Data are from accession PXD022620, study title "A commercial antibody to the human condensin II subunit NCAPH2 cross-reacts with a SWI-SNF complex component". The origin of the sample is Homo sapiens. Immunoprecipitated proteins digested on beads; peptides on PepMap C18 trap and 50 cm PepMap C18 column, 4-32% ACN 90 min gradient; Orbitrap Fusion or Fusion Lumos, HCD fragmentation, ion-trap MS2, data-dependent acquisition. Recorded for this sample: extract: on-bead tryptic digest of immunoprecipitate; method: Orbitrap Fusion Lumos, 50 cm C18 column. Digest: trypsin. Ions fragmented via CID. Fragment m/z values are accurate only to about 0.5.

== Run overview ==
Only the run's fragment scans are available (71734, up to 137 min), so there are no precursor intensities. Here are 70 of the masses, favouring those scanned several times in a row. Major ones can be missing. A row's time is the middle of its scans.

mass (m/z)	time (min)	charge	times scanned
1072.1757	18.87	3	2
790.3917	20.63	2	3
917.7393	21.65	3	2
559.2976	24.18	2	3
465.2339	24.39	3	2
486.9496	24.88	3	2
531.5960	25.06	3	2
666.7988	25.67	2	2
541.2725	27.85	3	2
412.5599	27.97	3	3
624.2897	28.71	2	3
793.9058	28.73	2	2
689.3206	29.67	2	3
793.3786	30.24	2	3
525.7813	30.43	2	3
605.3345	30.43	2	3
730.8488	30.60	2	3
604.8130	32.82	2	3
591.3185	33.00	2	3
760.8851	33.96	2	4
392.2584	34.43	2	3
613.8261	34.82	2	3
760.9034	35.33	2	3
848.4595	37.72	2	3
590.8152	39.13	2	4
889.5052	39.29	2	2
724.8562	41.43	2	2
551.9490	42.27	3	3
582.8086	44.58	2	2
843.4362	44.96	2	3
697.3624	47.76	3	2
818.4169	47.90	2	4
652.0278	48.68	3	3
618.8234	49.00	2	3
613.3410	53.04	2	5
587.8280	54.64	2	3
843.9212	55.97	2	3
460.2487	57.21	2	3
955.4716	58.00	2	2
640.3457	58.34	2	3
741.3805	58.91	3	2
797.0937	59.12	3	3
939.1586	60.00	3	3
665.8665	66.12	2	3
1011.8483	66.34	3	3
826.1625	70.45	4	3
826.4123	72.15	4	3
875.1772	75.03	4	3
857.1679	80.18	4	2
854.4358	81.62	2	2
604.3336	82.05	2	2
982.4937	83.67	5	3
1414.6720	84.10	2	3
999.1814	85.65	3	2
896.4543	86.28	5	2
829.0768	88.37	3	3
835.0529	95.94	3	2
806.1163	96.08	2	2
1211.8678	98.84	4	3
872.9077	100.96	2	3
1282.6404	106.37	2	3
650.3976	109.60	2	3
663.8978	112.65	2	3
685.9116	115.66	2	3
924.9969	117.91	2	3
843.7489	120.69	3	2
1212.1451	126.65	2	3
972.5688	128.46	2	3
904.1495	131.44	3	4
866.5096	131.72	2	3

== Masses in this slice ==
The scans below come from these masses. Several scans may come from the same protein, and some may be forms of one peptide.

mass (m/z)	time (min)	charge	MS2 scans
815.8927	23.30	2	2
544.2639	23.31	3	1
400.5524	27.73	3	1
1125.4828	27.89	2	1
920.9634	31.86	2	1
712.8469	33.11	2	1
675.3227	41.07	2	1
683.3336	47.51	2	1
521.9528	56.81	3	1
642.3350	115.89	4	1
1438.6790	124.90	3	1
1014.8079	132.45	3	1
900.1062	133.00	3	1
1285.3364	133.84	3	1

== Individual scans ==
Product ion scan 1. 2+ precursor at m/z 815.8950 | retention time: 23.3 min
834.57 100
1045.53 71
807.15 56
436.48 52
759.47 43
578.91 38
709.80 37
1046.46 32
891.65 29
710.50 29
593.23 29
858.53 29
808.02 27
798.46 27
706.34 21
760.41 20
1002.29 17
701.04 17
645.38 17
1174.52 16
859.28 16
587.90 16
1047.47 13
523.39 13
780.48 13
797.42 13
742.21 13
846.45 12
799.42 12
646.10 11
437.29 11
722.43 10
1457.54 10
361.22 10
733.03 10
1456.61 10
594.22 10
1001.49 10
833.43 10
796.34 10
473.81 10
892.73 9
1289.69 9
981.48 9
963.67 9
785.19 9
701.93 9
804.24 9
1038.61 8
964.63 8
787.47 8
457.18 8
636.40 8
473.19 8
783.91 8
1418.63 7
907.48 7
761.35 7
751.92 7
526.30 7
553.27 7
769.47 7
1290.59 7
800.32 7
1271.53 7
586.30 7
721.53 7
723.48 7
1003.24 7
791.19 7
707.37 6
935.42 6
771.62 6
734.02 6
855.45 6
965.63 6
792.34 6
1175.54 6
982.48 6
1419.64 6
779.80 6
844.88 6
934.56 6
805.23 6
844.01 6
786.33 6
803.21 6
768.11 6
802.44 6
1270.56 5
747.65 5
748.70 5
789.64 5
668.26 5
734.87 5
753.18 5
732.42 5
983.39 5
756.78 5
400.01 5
Best hit: IVEDEPNKICEADR
Confidence: 90%
Could also be: none found
Source protein: Exportin-2 (CSE1L, P55060)
Identified fragments:
361.22: y3+
593.23: y5+
706.34: y6+
834.57: y7+
1045.53: y9+
523.39: y9++
1174.52: y10+
587.90: y10++
1289.69: y11+
645.38: y11++
1418.63: y12+
709.80: y12++
759.47: y13++
457.18: b4+
586.30: b5+
797.42: b7+
1038.61: b9+
1270.56: b11+
1456.61: b13+
473.19: y4-NH3+
578.91: y10-H2O++
1271.53: y11-H2O+
907.48: b8-H2O+
807.15: parent-H2O++
594.22: y5+ 13C
707.37: y6+ 13C
1046.46: y9+ 13C
1175.54: y10+ 13C
1290.59: y11+ 13C
1419.64: y12+ 13C
1457.54: b13+ 13C

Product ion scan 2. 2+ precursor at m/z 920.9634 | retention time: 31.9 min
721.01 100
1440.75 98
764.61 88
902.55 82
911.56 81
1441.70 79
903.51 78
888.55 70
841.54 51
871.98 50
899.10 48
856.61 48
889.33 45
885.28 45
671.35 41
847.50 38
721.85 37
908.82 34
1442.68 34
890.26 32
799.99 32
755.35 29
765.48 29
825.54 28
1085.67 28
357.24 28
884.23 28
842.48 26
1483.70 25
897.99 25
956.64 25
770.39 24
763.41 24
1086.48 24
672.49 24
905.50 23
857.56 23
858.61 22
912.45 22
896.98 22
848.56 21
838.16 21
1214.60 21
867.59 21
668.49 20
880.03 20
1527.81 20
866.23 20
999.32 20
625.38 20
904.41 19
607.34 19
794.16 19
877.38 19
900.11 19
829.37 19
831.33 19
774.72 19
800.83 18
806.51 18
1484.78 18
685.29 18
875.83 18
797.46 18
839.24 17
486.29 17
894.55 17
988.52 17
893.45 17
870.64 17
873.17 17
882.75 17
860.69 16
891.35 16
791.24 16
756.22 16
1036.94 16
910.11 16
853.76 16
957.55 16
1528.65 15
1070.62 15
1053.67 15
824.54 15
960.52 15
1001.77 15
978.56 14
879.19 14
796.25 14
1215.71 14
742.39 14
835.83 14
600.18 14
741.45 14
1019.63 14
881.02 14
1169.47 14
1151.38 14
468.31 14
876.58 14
Best hit: AGLASPEEEDAVGKEPLK selected as M+1
Confidence: 90%
Could also be: none found
Source protein: Protein timeless homolog (TIMELESS, Q9UNS1)
Identified fragments:
357.24: y3+
486.29: y4+
671.35: y6+
770.39: y7+
841.54: y8+
956.64: y9+
1085.67: y10+
1214.60: y11+
1440.75: y13+
721.01: y13++
1527.81: y14+
764.61: y14++
799.99: y15++
856.61: y16++
885.28: y17++
755.35: b8+
1070.62: b11+
1169.47: b12+
1483.70: b15+
468.31: y4-H2O+
824.54: y8-NH3+
847.50: b17++ or y16-H2O++
911.56: parent-H2O++
756.22: b8+ 13C
842.48: y8+ 13C
957.55: y9+ 13C
1086.48: y10+ 13C
1215.71: y11+ 13C
1441.70: y13+ 13C
1484.78: b15+ 13C
1528.65: y14+ 13C

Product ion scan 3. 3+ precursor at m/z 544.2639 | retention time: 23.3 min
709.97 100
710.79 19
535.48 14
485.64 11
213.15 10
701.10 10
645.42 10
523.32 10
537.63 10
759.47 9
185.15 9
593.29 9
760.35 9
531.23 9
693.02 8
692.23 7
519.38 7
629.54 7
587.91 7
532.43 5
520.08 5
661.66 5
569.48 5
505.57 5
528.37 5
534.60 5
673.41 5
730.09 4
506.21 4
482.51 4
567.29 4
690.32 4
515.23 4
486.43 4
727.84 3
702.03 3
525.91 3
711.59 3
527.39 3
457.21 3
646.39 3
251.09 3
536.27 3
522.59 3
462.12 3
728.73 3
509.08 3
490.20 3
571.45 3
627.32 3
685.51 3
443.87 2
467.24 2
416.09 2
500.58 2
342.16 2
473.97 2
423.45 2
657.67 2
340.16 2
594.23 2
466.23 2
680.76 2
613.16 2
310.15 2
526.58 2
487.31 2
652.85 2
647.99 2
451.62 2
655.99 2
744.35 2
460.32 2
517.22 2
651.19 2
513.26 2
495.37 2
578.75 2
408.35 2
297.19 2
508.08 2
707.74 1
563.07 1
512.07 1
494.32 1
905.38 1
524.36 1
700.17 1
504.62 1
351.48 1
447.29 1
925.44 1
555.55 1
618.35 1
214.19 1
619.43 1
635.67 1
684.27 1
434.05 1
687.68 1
The same neutral mass as scan 1, in a different charge state and at about the same time. Shared peaks include scan 1's b4+, y5+, y9++, y10++, y11++, y12++ and y13++.
Best hit: IVEDEPNKICEADR
Confidence: 90%
Could also be: none found
Source protein: Exportin-2 (CSE1L, P55060)
Identified fragments:
490.20: y4+
593.29: y5+
523.32: y9++
587.91: y10++
645.42: y11++
709.97: y12++
759.47: y13++
213.15: b2+
342.16: b3+
457.21: b4+
571.45: b10++
701.10: y12-H2O++
185.15: a2+
594.23: y5+ 13C

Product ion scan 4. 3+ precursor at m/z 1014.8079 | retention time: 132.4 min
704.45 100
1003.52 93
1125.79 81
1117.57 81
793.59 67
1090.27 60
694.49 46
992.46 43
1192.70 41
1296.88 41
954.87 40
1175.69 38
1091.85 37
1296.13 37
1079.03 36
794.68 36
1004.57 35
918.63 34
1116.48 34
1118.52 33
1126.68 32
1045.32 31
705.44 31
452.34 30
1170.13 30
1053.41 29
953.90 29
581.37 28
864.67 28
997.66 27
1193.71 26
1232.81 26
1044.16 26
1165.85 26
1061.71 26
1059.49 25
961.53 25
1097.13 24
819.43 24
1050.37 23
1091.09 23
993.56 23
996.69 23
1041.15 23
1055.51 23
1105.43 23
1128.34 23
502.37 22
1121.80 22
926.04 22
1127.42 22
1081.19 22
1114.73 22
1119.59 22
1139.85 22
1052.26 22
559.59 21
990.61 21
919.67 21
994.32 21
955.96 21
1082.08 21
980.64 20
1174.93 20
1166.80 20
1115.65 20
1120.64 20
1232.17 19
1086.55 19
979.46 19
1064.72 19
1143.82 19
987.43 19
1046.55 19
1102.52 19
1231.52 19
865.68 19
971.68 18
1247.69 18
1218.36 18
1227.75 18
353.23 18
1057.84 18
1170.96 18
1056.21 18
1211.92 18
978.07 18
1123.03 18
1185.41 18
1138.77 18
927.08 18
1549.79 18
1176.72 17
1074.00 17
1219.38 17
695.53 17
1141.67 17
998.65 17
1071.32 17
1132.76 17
Best hit: [-17.0265]-QQLVELVAEQADLEQTFNPSDPDCVDR
Confidence: 90%
Could also be: none found
Source protein: Apoptosis inhibitor 5 (API5, Q9BZZ5)
Identified fragments:
704.45: y6+
819.43: y7+
1003.52: y9+
502.37: y9++
1117.57: y10+
926.04: y16++
961.53: y17++
1090.27: y19++
1125.79: y20++
1296.13: y23++
353.23: b3+
452.34: b4+
581.37: b5+
694.49: b6+
793.59: b7+
864.67: b8+
1121.80: b10+
1192.70: b11+
1549.79: b14+
1170.13: b21++
954.87: b17-H2O++
695.53: b6+ 13C
705.44: y6+ 13C
794.68: b7+ 13C
865.68: b8+ 13C
1004.57: y9+ 13C
1118.52: y10+ 13C
1193.71: b11+ 13C

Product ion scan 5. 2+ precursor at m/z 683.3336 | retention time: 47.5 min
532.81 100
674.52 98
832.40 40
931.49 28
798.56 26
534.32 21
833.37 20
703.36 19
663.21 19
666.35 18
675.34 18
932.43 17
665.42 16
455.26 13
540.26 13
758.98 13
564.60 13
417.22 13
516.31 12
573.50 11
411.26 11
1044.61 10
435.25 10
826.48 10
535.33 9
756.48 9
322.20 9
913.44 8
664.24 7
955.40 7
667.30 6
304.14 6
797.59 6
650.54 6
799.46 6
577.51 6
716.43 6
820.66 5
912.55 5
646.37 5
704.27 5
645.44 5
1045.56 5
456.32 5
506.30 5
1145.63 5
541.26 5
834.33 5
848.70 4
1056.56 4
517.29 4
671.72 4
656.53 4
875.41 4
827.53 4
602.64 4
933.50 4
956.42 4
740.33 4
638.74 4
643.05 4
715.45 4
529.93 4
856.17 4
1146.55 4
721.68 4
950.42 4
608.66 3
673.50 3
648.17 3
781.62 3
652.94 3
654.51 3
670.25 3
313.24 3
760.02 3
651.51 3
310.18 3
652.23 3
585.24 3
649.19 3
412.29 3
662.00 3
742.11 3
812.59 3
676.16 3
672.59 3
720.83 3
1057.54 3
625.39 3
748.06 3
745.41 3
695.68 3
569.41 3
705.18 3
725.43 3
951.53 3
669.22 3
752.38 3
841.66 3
Best hit: GYTLVEYETYK
Confidence: 99%
Could also be: none found
Source protein: RNA-binding protein 8A (RBM8A, Q9Y5S9)
Identified fragments:
310.18: y2+
411.26: y3+
540.26: y4+
703.36: y5+
832.40: y6+
931.49: y7+
1044.61: y8+
1145.63: y9+
573.50: y9++
322.20: b3+
435.25: b4+
534.32: b5+
663.21: b6+
826.48: b7+
955.40: b8+
1056.56: b9+
913.44: y7-H2O+
304.14: b3-H2O+
417.22: b4-H2O+
516.31: b5-H2O+
645.44: b6-H2O+
674.52: parent-H2O++
412.29: y3+ 13C
517.29: b5-H2O+ 13C
535.33: b5+ 13C
541.26: y4+ 13C
664.24: b6+ 13C
704.27: y5+ 13C
827.53: b7+ 13C
833.37: y6+ 13C
932.43: y7+ 13C
956.42: b8+ 13C
1045.56: y8+ 13C
1057.54: b9+ 13C
1146.55: y9+ 13C

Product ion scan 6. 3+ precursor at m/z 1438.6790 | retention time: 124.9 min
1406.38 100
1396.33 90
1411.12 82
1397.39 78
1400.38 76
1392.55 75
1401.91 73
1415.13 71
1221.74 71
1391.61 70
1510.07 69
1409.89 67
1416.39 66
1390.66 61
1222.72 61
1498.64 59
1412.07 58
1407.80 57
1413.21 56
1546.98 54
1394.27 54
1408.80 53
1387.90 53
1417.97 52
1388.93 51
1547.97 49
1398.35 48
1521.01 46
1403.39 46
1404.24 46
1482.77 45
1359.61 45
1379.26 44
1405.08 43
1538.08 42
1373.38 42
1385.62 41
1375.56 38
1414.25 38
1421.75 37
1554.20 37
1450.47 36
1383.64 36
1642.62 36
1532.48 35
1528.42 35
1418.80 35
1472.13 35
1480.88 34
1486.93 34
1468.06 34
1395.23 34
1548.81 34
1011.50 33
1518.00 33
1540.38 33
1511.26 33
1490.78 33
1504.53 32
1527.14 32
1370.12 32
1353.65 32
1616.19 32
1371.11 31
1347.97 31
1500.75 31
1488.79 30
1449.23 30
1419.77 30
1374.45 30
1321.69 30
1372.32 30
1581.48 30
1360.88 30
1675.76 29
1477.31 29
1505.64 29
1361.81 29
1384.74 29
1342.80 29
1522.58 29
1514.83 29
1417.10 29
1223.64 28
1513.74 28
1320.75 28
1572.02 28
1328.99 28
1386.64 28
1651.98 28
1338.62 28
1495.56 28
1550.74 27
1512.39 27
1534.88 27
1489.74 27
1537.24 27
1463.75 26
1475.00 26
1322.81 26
Best hit: GYTLVEYETYKEAQAAMEGLNGQDLMGQPISVDWCFVR selected as M+2
Confidence: 35%
Could also be: GYTLVEYETYKEAQAAMEGLN[+0.9840]GQDLMGQPISVDWCFVR selected as M+1 (5%); anything else (60%)
Deamidation and a 13C precursor both add about 1 Da.
Source protein: RNA-binding protein 8A (RBM8A, Q9Y5S9), if the peptide is right
Identified fragments, assuming the first:
1011.50: y8+
1221.74: y10+
1675.76: b14+
1537.24: b28-H2O++
1222.72: y10+ 13C

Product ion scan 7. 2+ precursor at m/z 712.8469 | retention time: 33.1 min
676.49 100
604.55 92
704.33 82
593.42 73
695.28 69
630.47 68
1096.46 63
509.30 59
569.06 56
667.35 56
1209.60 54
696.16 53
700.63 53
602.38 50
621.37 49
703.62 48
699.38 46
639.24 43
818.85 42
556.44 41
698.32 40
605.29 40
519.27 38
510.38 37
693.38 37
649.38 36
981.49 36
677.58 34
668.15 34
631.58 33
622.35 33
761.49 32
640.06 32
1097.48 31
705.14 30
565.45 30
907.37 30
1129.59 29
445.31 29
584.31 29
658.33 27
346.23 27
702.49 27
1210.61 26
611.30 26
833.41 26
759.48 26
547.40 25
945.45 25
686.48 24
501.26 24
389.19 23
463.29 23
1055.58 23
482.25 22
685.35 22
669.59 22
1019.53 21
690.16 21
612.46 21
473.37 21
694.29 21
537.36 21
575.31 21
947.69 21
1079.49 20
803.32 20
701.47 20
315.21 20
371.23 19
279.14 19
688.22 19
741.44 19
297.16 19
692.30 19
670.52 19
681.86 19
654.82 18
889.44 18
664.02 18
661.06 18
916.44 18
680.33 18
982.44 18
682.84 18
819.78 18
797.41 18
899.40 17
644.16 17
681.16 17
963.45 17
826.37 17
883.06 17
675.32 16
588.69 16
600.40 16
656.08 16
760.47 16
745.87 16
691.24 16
Best hit: SQICDNAALYAQK
Confidence: 90%
Could also be: none found
Source protein: Exportin-2 (CSE1L, P55060)
Identified fragments:
346.23: y3+
509.30: y4+
693.38: y6+
1096.46: y10+
1209.60: y11+
669.59: y12++
547.40: b5+
803.32: b8+
916.44: b9+
1079.49: b10+
644.16: b6-NH3+
899.40: b9-NH3+
703.62: parent-H2O++
694.29: y6+ 13C
1097.48: y10+ 13C
1210.61: y11+ 13C

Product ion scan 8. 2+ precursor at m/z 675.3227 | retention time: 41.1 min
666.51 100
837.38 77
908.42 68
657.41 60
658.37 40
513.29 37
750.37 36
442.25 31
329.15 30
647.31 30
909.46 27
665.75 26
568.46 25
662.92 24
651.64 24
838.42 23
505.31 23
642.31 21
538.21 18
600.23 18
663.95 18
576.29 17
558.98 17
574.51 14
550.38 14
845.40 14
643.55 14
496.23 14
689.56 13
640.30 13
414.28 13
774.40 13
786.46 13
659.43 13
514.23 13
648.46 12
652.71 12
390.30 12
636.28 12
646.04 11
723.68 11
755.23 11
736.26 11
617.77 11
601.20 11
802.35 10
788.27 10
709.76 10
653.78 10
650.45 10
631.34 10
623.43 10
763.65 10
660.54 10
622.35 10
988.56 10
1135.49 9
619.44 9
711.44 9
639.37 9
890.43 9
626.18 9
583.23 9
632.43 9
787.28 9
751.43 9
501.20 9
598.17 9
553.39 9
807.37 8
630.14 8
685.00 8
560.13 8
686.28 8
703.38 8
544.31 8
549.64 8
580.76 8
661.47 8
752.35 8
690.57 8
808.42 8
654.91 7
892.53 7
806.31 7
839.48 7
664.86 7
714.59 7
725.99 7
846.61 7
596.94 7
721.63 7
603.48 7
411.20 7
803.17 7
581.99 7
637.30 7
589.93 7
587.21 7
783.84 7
Best hit: DVNLASCAADGSVK
Confidence: 90%
Could also be: none found
Source protein: U4/U6 small nuclear ribonucleoprotein Prp4 (PRPF4, O43172)
Identified fragments:
390.30: y4+
505.31: y5+
576.29: y6+
647.31: y7+
750.37: y8+
837.38: y9+
908.42: y10+
1135.49: y12+
568.46: y12++
617.77: y13++
329.15: b3+
442.25: b4+
513.29: b5+
600.23: b6+
703.38: b7+
774.40: b8+
845.40: b9+
890.43: y10-H2O+
496.23: b5-NH3+
583.23: b6-NH3+
686.28: b7-NH3+
414.28: a4+
666.51: parent-H2O++
514.23: b5+ 13C
648.46: y7+ 13C
751.43: y8+ 13C
838.42: y9+ 13C
909.46: y10+ 13C

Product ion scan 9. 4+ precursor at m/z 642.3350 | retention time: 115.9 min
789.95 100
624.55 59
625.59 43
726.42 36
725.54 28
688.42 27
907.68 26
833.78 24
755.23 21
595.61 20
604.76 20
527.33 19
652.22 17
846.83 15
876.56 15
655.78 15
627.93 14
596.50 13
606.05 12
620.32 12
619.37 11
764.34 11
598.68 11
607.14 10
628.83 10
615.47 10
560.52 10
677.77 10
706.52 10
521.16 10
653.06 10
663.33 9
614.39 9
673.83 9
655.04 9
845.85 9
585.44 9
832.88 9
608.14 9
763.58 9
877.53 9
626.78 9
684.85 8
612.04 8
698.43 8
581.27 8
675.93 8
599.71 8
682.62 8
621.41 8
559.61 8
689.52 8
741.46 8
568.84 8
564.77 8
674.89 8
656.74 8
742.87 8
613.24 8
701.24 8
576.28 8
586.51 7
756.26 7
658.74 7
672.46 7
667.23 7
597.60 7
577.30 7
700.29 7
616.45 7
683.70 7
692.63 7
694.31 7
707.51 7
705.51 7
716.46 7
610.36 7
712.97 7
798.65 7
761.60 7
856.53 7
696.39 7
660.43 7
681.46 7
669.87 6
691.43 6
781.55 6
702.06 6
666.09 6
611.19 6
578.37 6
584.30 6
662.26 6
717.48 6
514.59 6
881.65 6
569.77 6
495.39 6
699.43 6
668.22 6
Best hit: YDLLVSNAIQFLASVCERPHYK
Confidence: 90%
Could also be: none found
Source protein: Exportin-2 (CSE1L, P55060)
Identified fragments:
691.43: b6+
876.56: b8+
877.53: b8+ 13C

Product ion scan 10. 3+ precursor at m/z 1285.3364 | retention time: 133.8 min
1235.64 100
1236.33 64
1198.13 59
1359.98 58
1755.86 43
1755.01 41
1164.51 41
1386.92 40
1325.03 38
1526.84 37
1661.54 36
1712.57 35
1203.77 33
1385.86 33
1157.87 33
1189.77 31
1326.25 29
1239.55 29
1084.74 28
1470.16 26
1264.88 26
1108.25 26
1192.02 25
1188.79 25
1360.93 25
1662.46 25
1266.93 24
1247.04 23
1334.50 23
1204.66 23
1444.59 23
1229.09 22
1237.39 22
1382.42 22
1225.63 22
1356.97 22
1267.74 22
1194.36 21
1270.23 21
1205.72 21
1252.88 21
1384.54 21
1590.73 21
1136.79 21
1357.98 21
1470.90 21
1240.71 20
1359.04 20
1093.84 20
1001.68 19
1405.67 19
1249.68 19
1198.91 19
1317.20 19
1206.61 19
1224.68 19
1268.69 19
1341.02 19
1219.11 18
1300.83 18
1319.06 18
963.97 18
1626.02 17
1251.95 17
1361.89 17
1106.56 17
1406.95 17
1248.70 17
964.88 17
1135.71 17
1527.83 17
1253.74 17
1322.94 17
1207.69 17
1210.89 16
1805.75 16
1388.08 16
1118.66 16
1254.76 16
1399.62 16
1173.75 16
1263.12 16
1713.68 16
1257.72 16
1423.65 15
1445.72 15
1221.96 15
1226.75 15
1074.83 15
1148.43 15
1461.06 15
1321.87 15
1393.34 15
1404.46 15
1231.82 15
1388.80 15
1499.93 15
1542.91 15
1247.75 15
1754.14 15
Best hit: LSTACPGRVPSMVSTSLN[+0.9840]AEALQYLQGYLQAASVTLL
Confidence: 35%
Could also be: LSTACPGRVPSMVSTSLNAEALQYLQ[+0.9840]GYLQAASVTLL (15%); LSTACPGRVPSMVSTSLNAEALQ[+0.9840]YLQGYLQAASVTLL (15%); LSTACPGRVPSMVSTSLNAEALQYLQGYLQAASVTLL selected as M+1 (5%); anything else (30%)
Source protein: Exportin-2 (CSE1L, P55060), if the peptide is right
Identified fragments, assuming the first:
1135.71: y11+
1386.92: b14+
1157.87: b23++
1359.98: b26++
1388.80: b27++
1526.84: b29++
1755.01: b34++
1388.08: b14+ 13C

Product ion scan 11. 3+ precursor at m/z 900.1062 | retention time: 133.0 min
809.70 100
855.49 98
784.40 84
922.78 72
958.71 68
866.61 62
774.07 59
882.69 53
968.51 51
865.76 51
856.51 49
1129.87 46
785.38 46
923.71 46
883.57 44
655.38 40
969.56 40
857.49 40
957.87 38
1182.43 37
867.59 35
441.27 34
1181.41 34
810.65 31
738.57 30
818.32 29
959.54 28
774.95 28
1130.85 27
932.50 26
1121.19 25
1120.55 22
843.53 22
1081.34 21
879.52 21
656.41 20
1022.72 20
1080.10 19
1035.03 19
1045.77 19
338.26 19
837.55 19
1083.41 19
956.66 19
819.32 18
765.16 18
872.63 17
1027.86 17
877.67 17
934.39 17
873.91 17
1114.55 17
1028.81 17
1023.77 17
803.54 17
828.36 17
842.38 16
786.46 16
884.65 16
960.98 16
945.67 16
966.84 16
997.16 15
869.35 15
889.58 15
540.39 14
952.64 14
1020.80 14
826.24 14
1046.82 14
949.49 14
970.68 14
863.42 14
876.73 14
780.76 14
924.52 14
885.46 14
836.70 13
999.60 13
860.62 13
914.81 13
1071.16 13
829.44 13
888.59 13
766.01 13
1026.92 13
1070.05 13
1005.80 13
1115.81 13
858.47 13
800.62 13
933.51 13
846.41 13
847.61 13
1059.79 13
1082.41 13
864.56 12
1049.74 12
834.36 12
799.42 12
Best hit: LMAESTGLELSDEVAALLAEDVCYR
Confidence: 90%
Could also be: none found
Source protein: TAF6-like RNA polymerase II p300/CBP-associated factor-associated factor 65 kDa subunit 6L (TAF6L, Q9Y6J9)
Identified fragments:
338.26: y2+
441.27: y3+
540.39: y4+
655.38: y5+
784.40: y6+
855.49: y7+
968.51: y8+
803.54: b8+
932.50: b9+
738.57: b14++
774.07: b15++
809.70: b16++
922.78: b18++
957.87: b19++
1022.72: b20++
1080.10: b21++
1129.87: b22++
1181.41: b23++
656.41: y5+ 13C
785.38: y6+ 13C
856.51: y7+ 13C
933.51: b9+ 13C
969.56: y8+ 13C

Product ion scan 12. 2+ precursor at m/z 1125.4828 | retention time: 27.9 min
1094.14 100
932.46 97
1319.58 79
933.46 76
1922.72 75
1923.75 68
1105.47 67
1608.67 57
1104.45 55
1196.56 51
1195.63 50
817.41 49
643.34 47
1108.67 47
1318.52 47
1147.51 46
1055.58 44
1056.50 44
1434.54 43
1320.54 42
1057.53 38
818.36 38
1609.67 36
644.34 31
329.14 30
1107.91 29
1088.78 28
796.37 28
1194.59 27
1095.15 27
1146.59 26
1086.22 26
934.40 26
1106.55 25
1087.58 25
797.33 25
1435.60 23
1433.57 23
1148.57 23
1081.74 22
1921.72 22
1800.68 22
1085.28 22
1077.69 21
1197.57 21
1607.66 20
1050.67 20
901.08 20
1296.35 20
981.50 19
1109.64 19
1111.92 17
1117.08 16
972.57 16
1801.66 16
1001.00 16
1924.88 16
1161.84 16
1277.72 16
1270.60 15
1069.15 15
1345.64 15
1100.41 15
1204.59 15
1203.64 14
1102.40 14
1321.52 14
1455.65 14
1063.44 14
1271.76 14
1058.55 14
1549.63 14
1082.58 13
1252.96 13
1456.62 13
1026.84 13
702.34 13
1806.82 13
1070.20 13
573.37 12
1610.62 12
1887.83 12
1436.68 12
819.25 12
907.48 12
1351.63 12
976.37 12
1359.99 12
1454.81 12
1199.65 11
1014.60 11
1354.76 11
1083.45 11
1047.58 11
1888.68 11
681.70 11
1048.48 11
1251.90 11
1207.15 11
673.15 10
Best hit: SSRLEEDDGDVAMSDAQDGPR
Confidence: 99%
Could also be: none found
Source protein: Nuclear RNA export factor 1 (NXF1, Q9UBU9)
Identified fragments:
329.14: y3+
643.34: y6+
976.37: y9+
1047.58: y10+
1146.59: y11+
1318.52: y13+
1433.57: y14+
573.37: b5+
702.34: b6+
817.41: b7+
932.46: b8+
1104.45: b10+
1203.64: b11+
1607.66: b15+
1921.72: b18+
1806.82: y17+ or b17+

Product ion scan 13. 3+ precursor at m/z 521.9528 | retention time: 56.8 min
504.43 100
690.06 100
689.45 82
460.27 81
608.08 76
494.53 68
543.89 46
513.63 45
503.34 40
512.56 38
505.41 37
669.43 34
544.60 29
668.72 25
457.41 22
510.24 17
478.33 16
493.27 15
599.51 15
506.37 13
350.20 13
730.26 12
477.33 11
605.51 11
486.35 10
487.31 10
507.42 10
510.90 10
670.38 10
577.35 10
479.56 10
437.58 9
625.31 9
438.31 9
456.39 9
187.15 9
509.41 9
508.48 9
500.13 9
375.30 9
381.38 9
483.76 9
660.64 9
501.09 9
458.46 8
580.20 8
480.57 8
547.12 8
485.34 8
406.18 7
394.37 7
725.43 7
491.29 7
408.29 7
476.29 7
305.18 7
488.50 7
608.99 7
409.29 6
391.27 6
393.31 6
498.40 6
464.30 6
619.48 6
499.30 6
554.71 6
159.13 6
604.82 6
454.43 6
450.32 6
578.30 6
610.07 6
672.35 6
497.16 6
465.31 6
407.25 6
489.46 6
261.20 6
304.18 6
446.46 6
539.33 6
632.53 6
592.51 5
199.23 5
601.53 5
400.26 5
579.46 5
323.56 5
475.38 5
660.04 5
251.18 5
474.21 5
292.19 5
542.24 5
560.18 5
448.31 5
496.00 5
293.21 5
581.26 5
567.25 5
Best hit: DAYQVILDGVKGGTK
Confidence: 98%
Could also be: none found
Source protein: Apoptosis inhibitor 5 (API5, Q9BZZ5)
Identified fragments:
305.18: y3+
381.38: y8++
494.53: y10++
543.89: y11++
608.08: y12++
689.45: y13++
187.15: b2+
350.20: b3+
478.33: b4+
577.35: b5+

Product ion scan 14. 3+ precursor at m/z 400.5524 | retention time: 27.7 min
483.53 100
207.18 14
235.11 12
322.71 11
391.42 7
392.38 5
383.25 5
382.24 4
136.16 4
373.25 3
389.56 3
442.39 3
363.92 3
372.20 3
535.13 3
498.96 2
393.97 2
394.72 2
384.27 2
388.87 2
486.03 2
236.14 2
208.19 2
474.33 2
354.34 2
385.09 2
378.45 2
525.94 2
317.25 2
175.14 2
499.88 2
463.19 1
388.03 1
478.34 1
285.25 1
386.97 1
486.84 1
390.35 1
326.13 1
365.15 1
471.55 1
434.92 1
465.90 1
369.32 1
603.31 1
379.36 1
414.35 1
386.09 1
Best hit: SLGSAGPSGTLPR
Confidence: 75%
Could also be: anything else (25%)
Source protein: RelA-associated inhibitor (PPP1R13L, Q8WUF5), if the peptide is right
Identified fragments: none

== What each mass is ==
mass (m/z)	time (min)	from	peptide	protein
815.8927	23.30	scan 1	IVEDEPNKICEADR	CSE1L
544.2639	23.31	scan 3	IVEDEPNKICEADR	CSE1L
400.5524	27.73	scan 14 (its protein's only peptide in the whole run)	SLGSAGPSGTLPR (uncertain)	PPP1R13L, if the peptide is right (rests on one peptide)
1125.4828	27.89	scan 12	SSRLEEDDGDVAMSDAQDGPR	NXF1
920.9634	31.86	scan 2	AGLASPEEEDAVGKEPLK selected as M+1	TIMELESS
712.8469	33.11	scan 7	SQICDNAALYAQK	CSE1L
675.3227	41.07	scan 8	DVNLASCAADGSVK	PRPF4
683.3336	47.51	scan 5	GYTLVEYETYK	RBM8A
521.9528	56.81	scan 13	DAYQVILDGVKGGTK	API5
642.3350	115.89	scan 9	YDLLVSNAIQFLASVCERPHYK	CSE1L
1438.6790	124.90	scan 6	GYTLVEYETYKEAQAAMEGLNGQDLMGQPISVDWCFVR selected as M+2 (only a guess)	RBM8A, if the peptide is right
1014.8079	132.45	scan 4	[-17.0265]-QQLVELVAEQADLEQTFNPSDPDCVDR	API5
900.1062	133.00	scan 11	LMAESTGLELSDEVAALLAEDVCYR	TAF6L
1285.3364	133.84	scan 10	LSTACPGRVPSMVSTSLN[+0.9840]AEALQYLQGYLQAASVTLL (only a guess)	CSE1L, if the peptide is right

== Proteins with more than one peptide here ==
- Scans 1, 3, 7 and 9: 3 peptides of Exportin-2 (CSE1L, P55060). These scans cover residues 76-89, 269-281 and 310-331 of its 971 residues. Scan 10 may belong here too.
- Scans 4 and 13: 2 peptides of Apoptosis inhibitor 5 (API5, Q9BZZ5). These scans cover residues 26-40 and 211-237 of its 524 residues.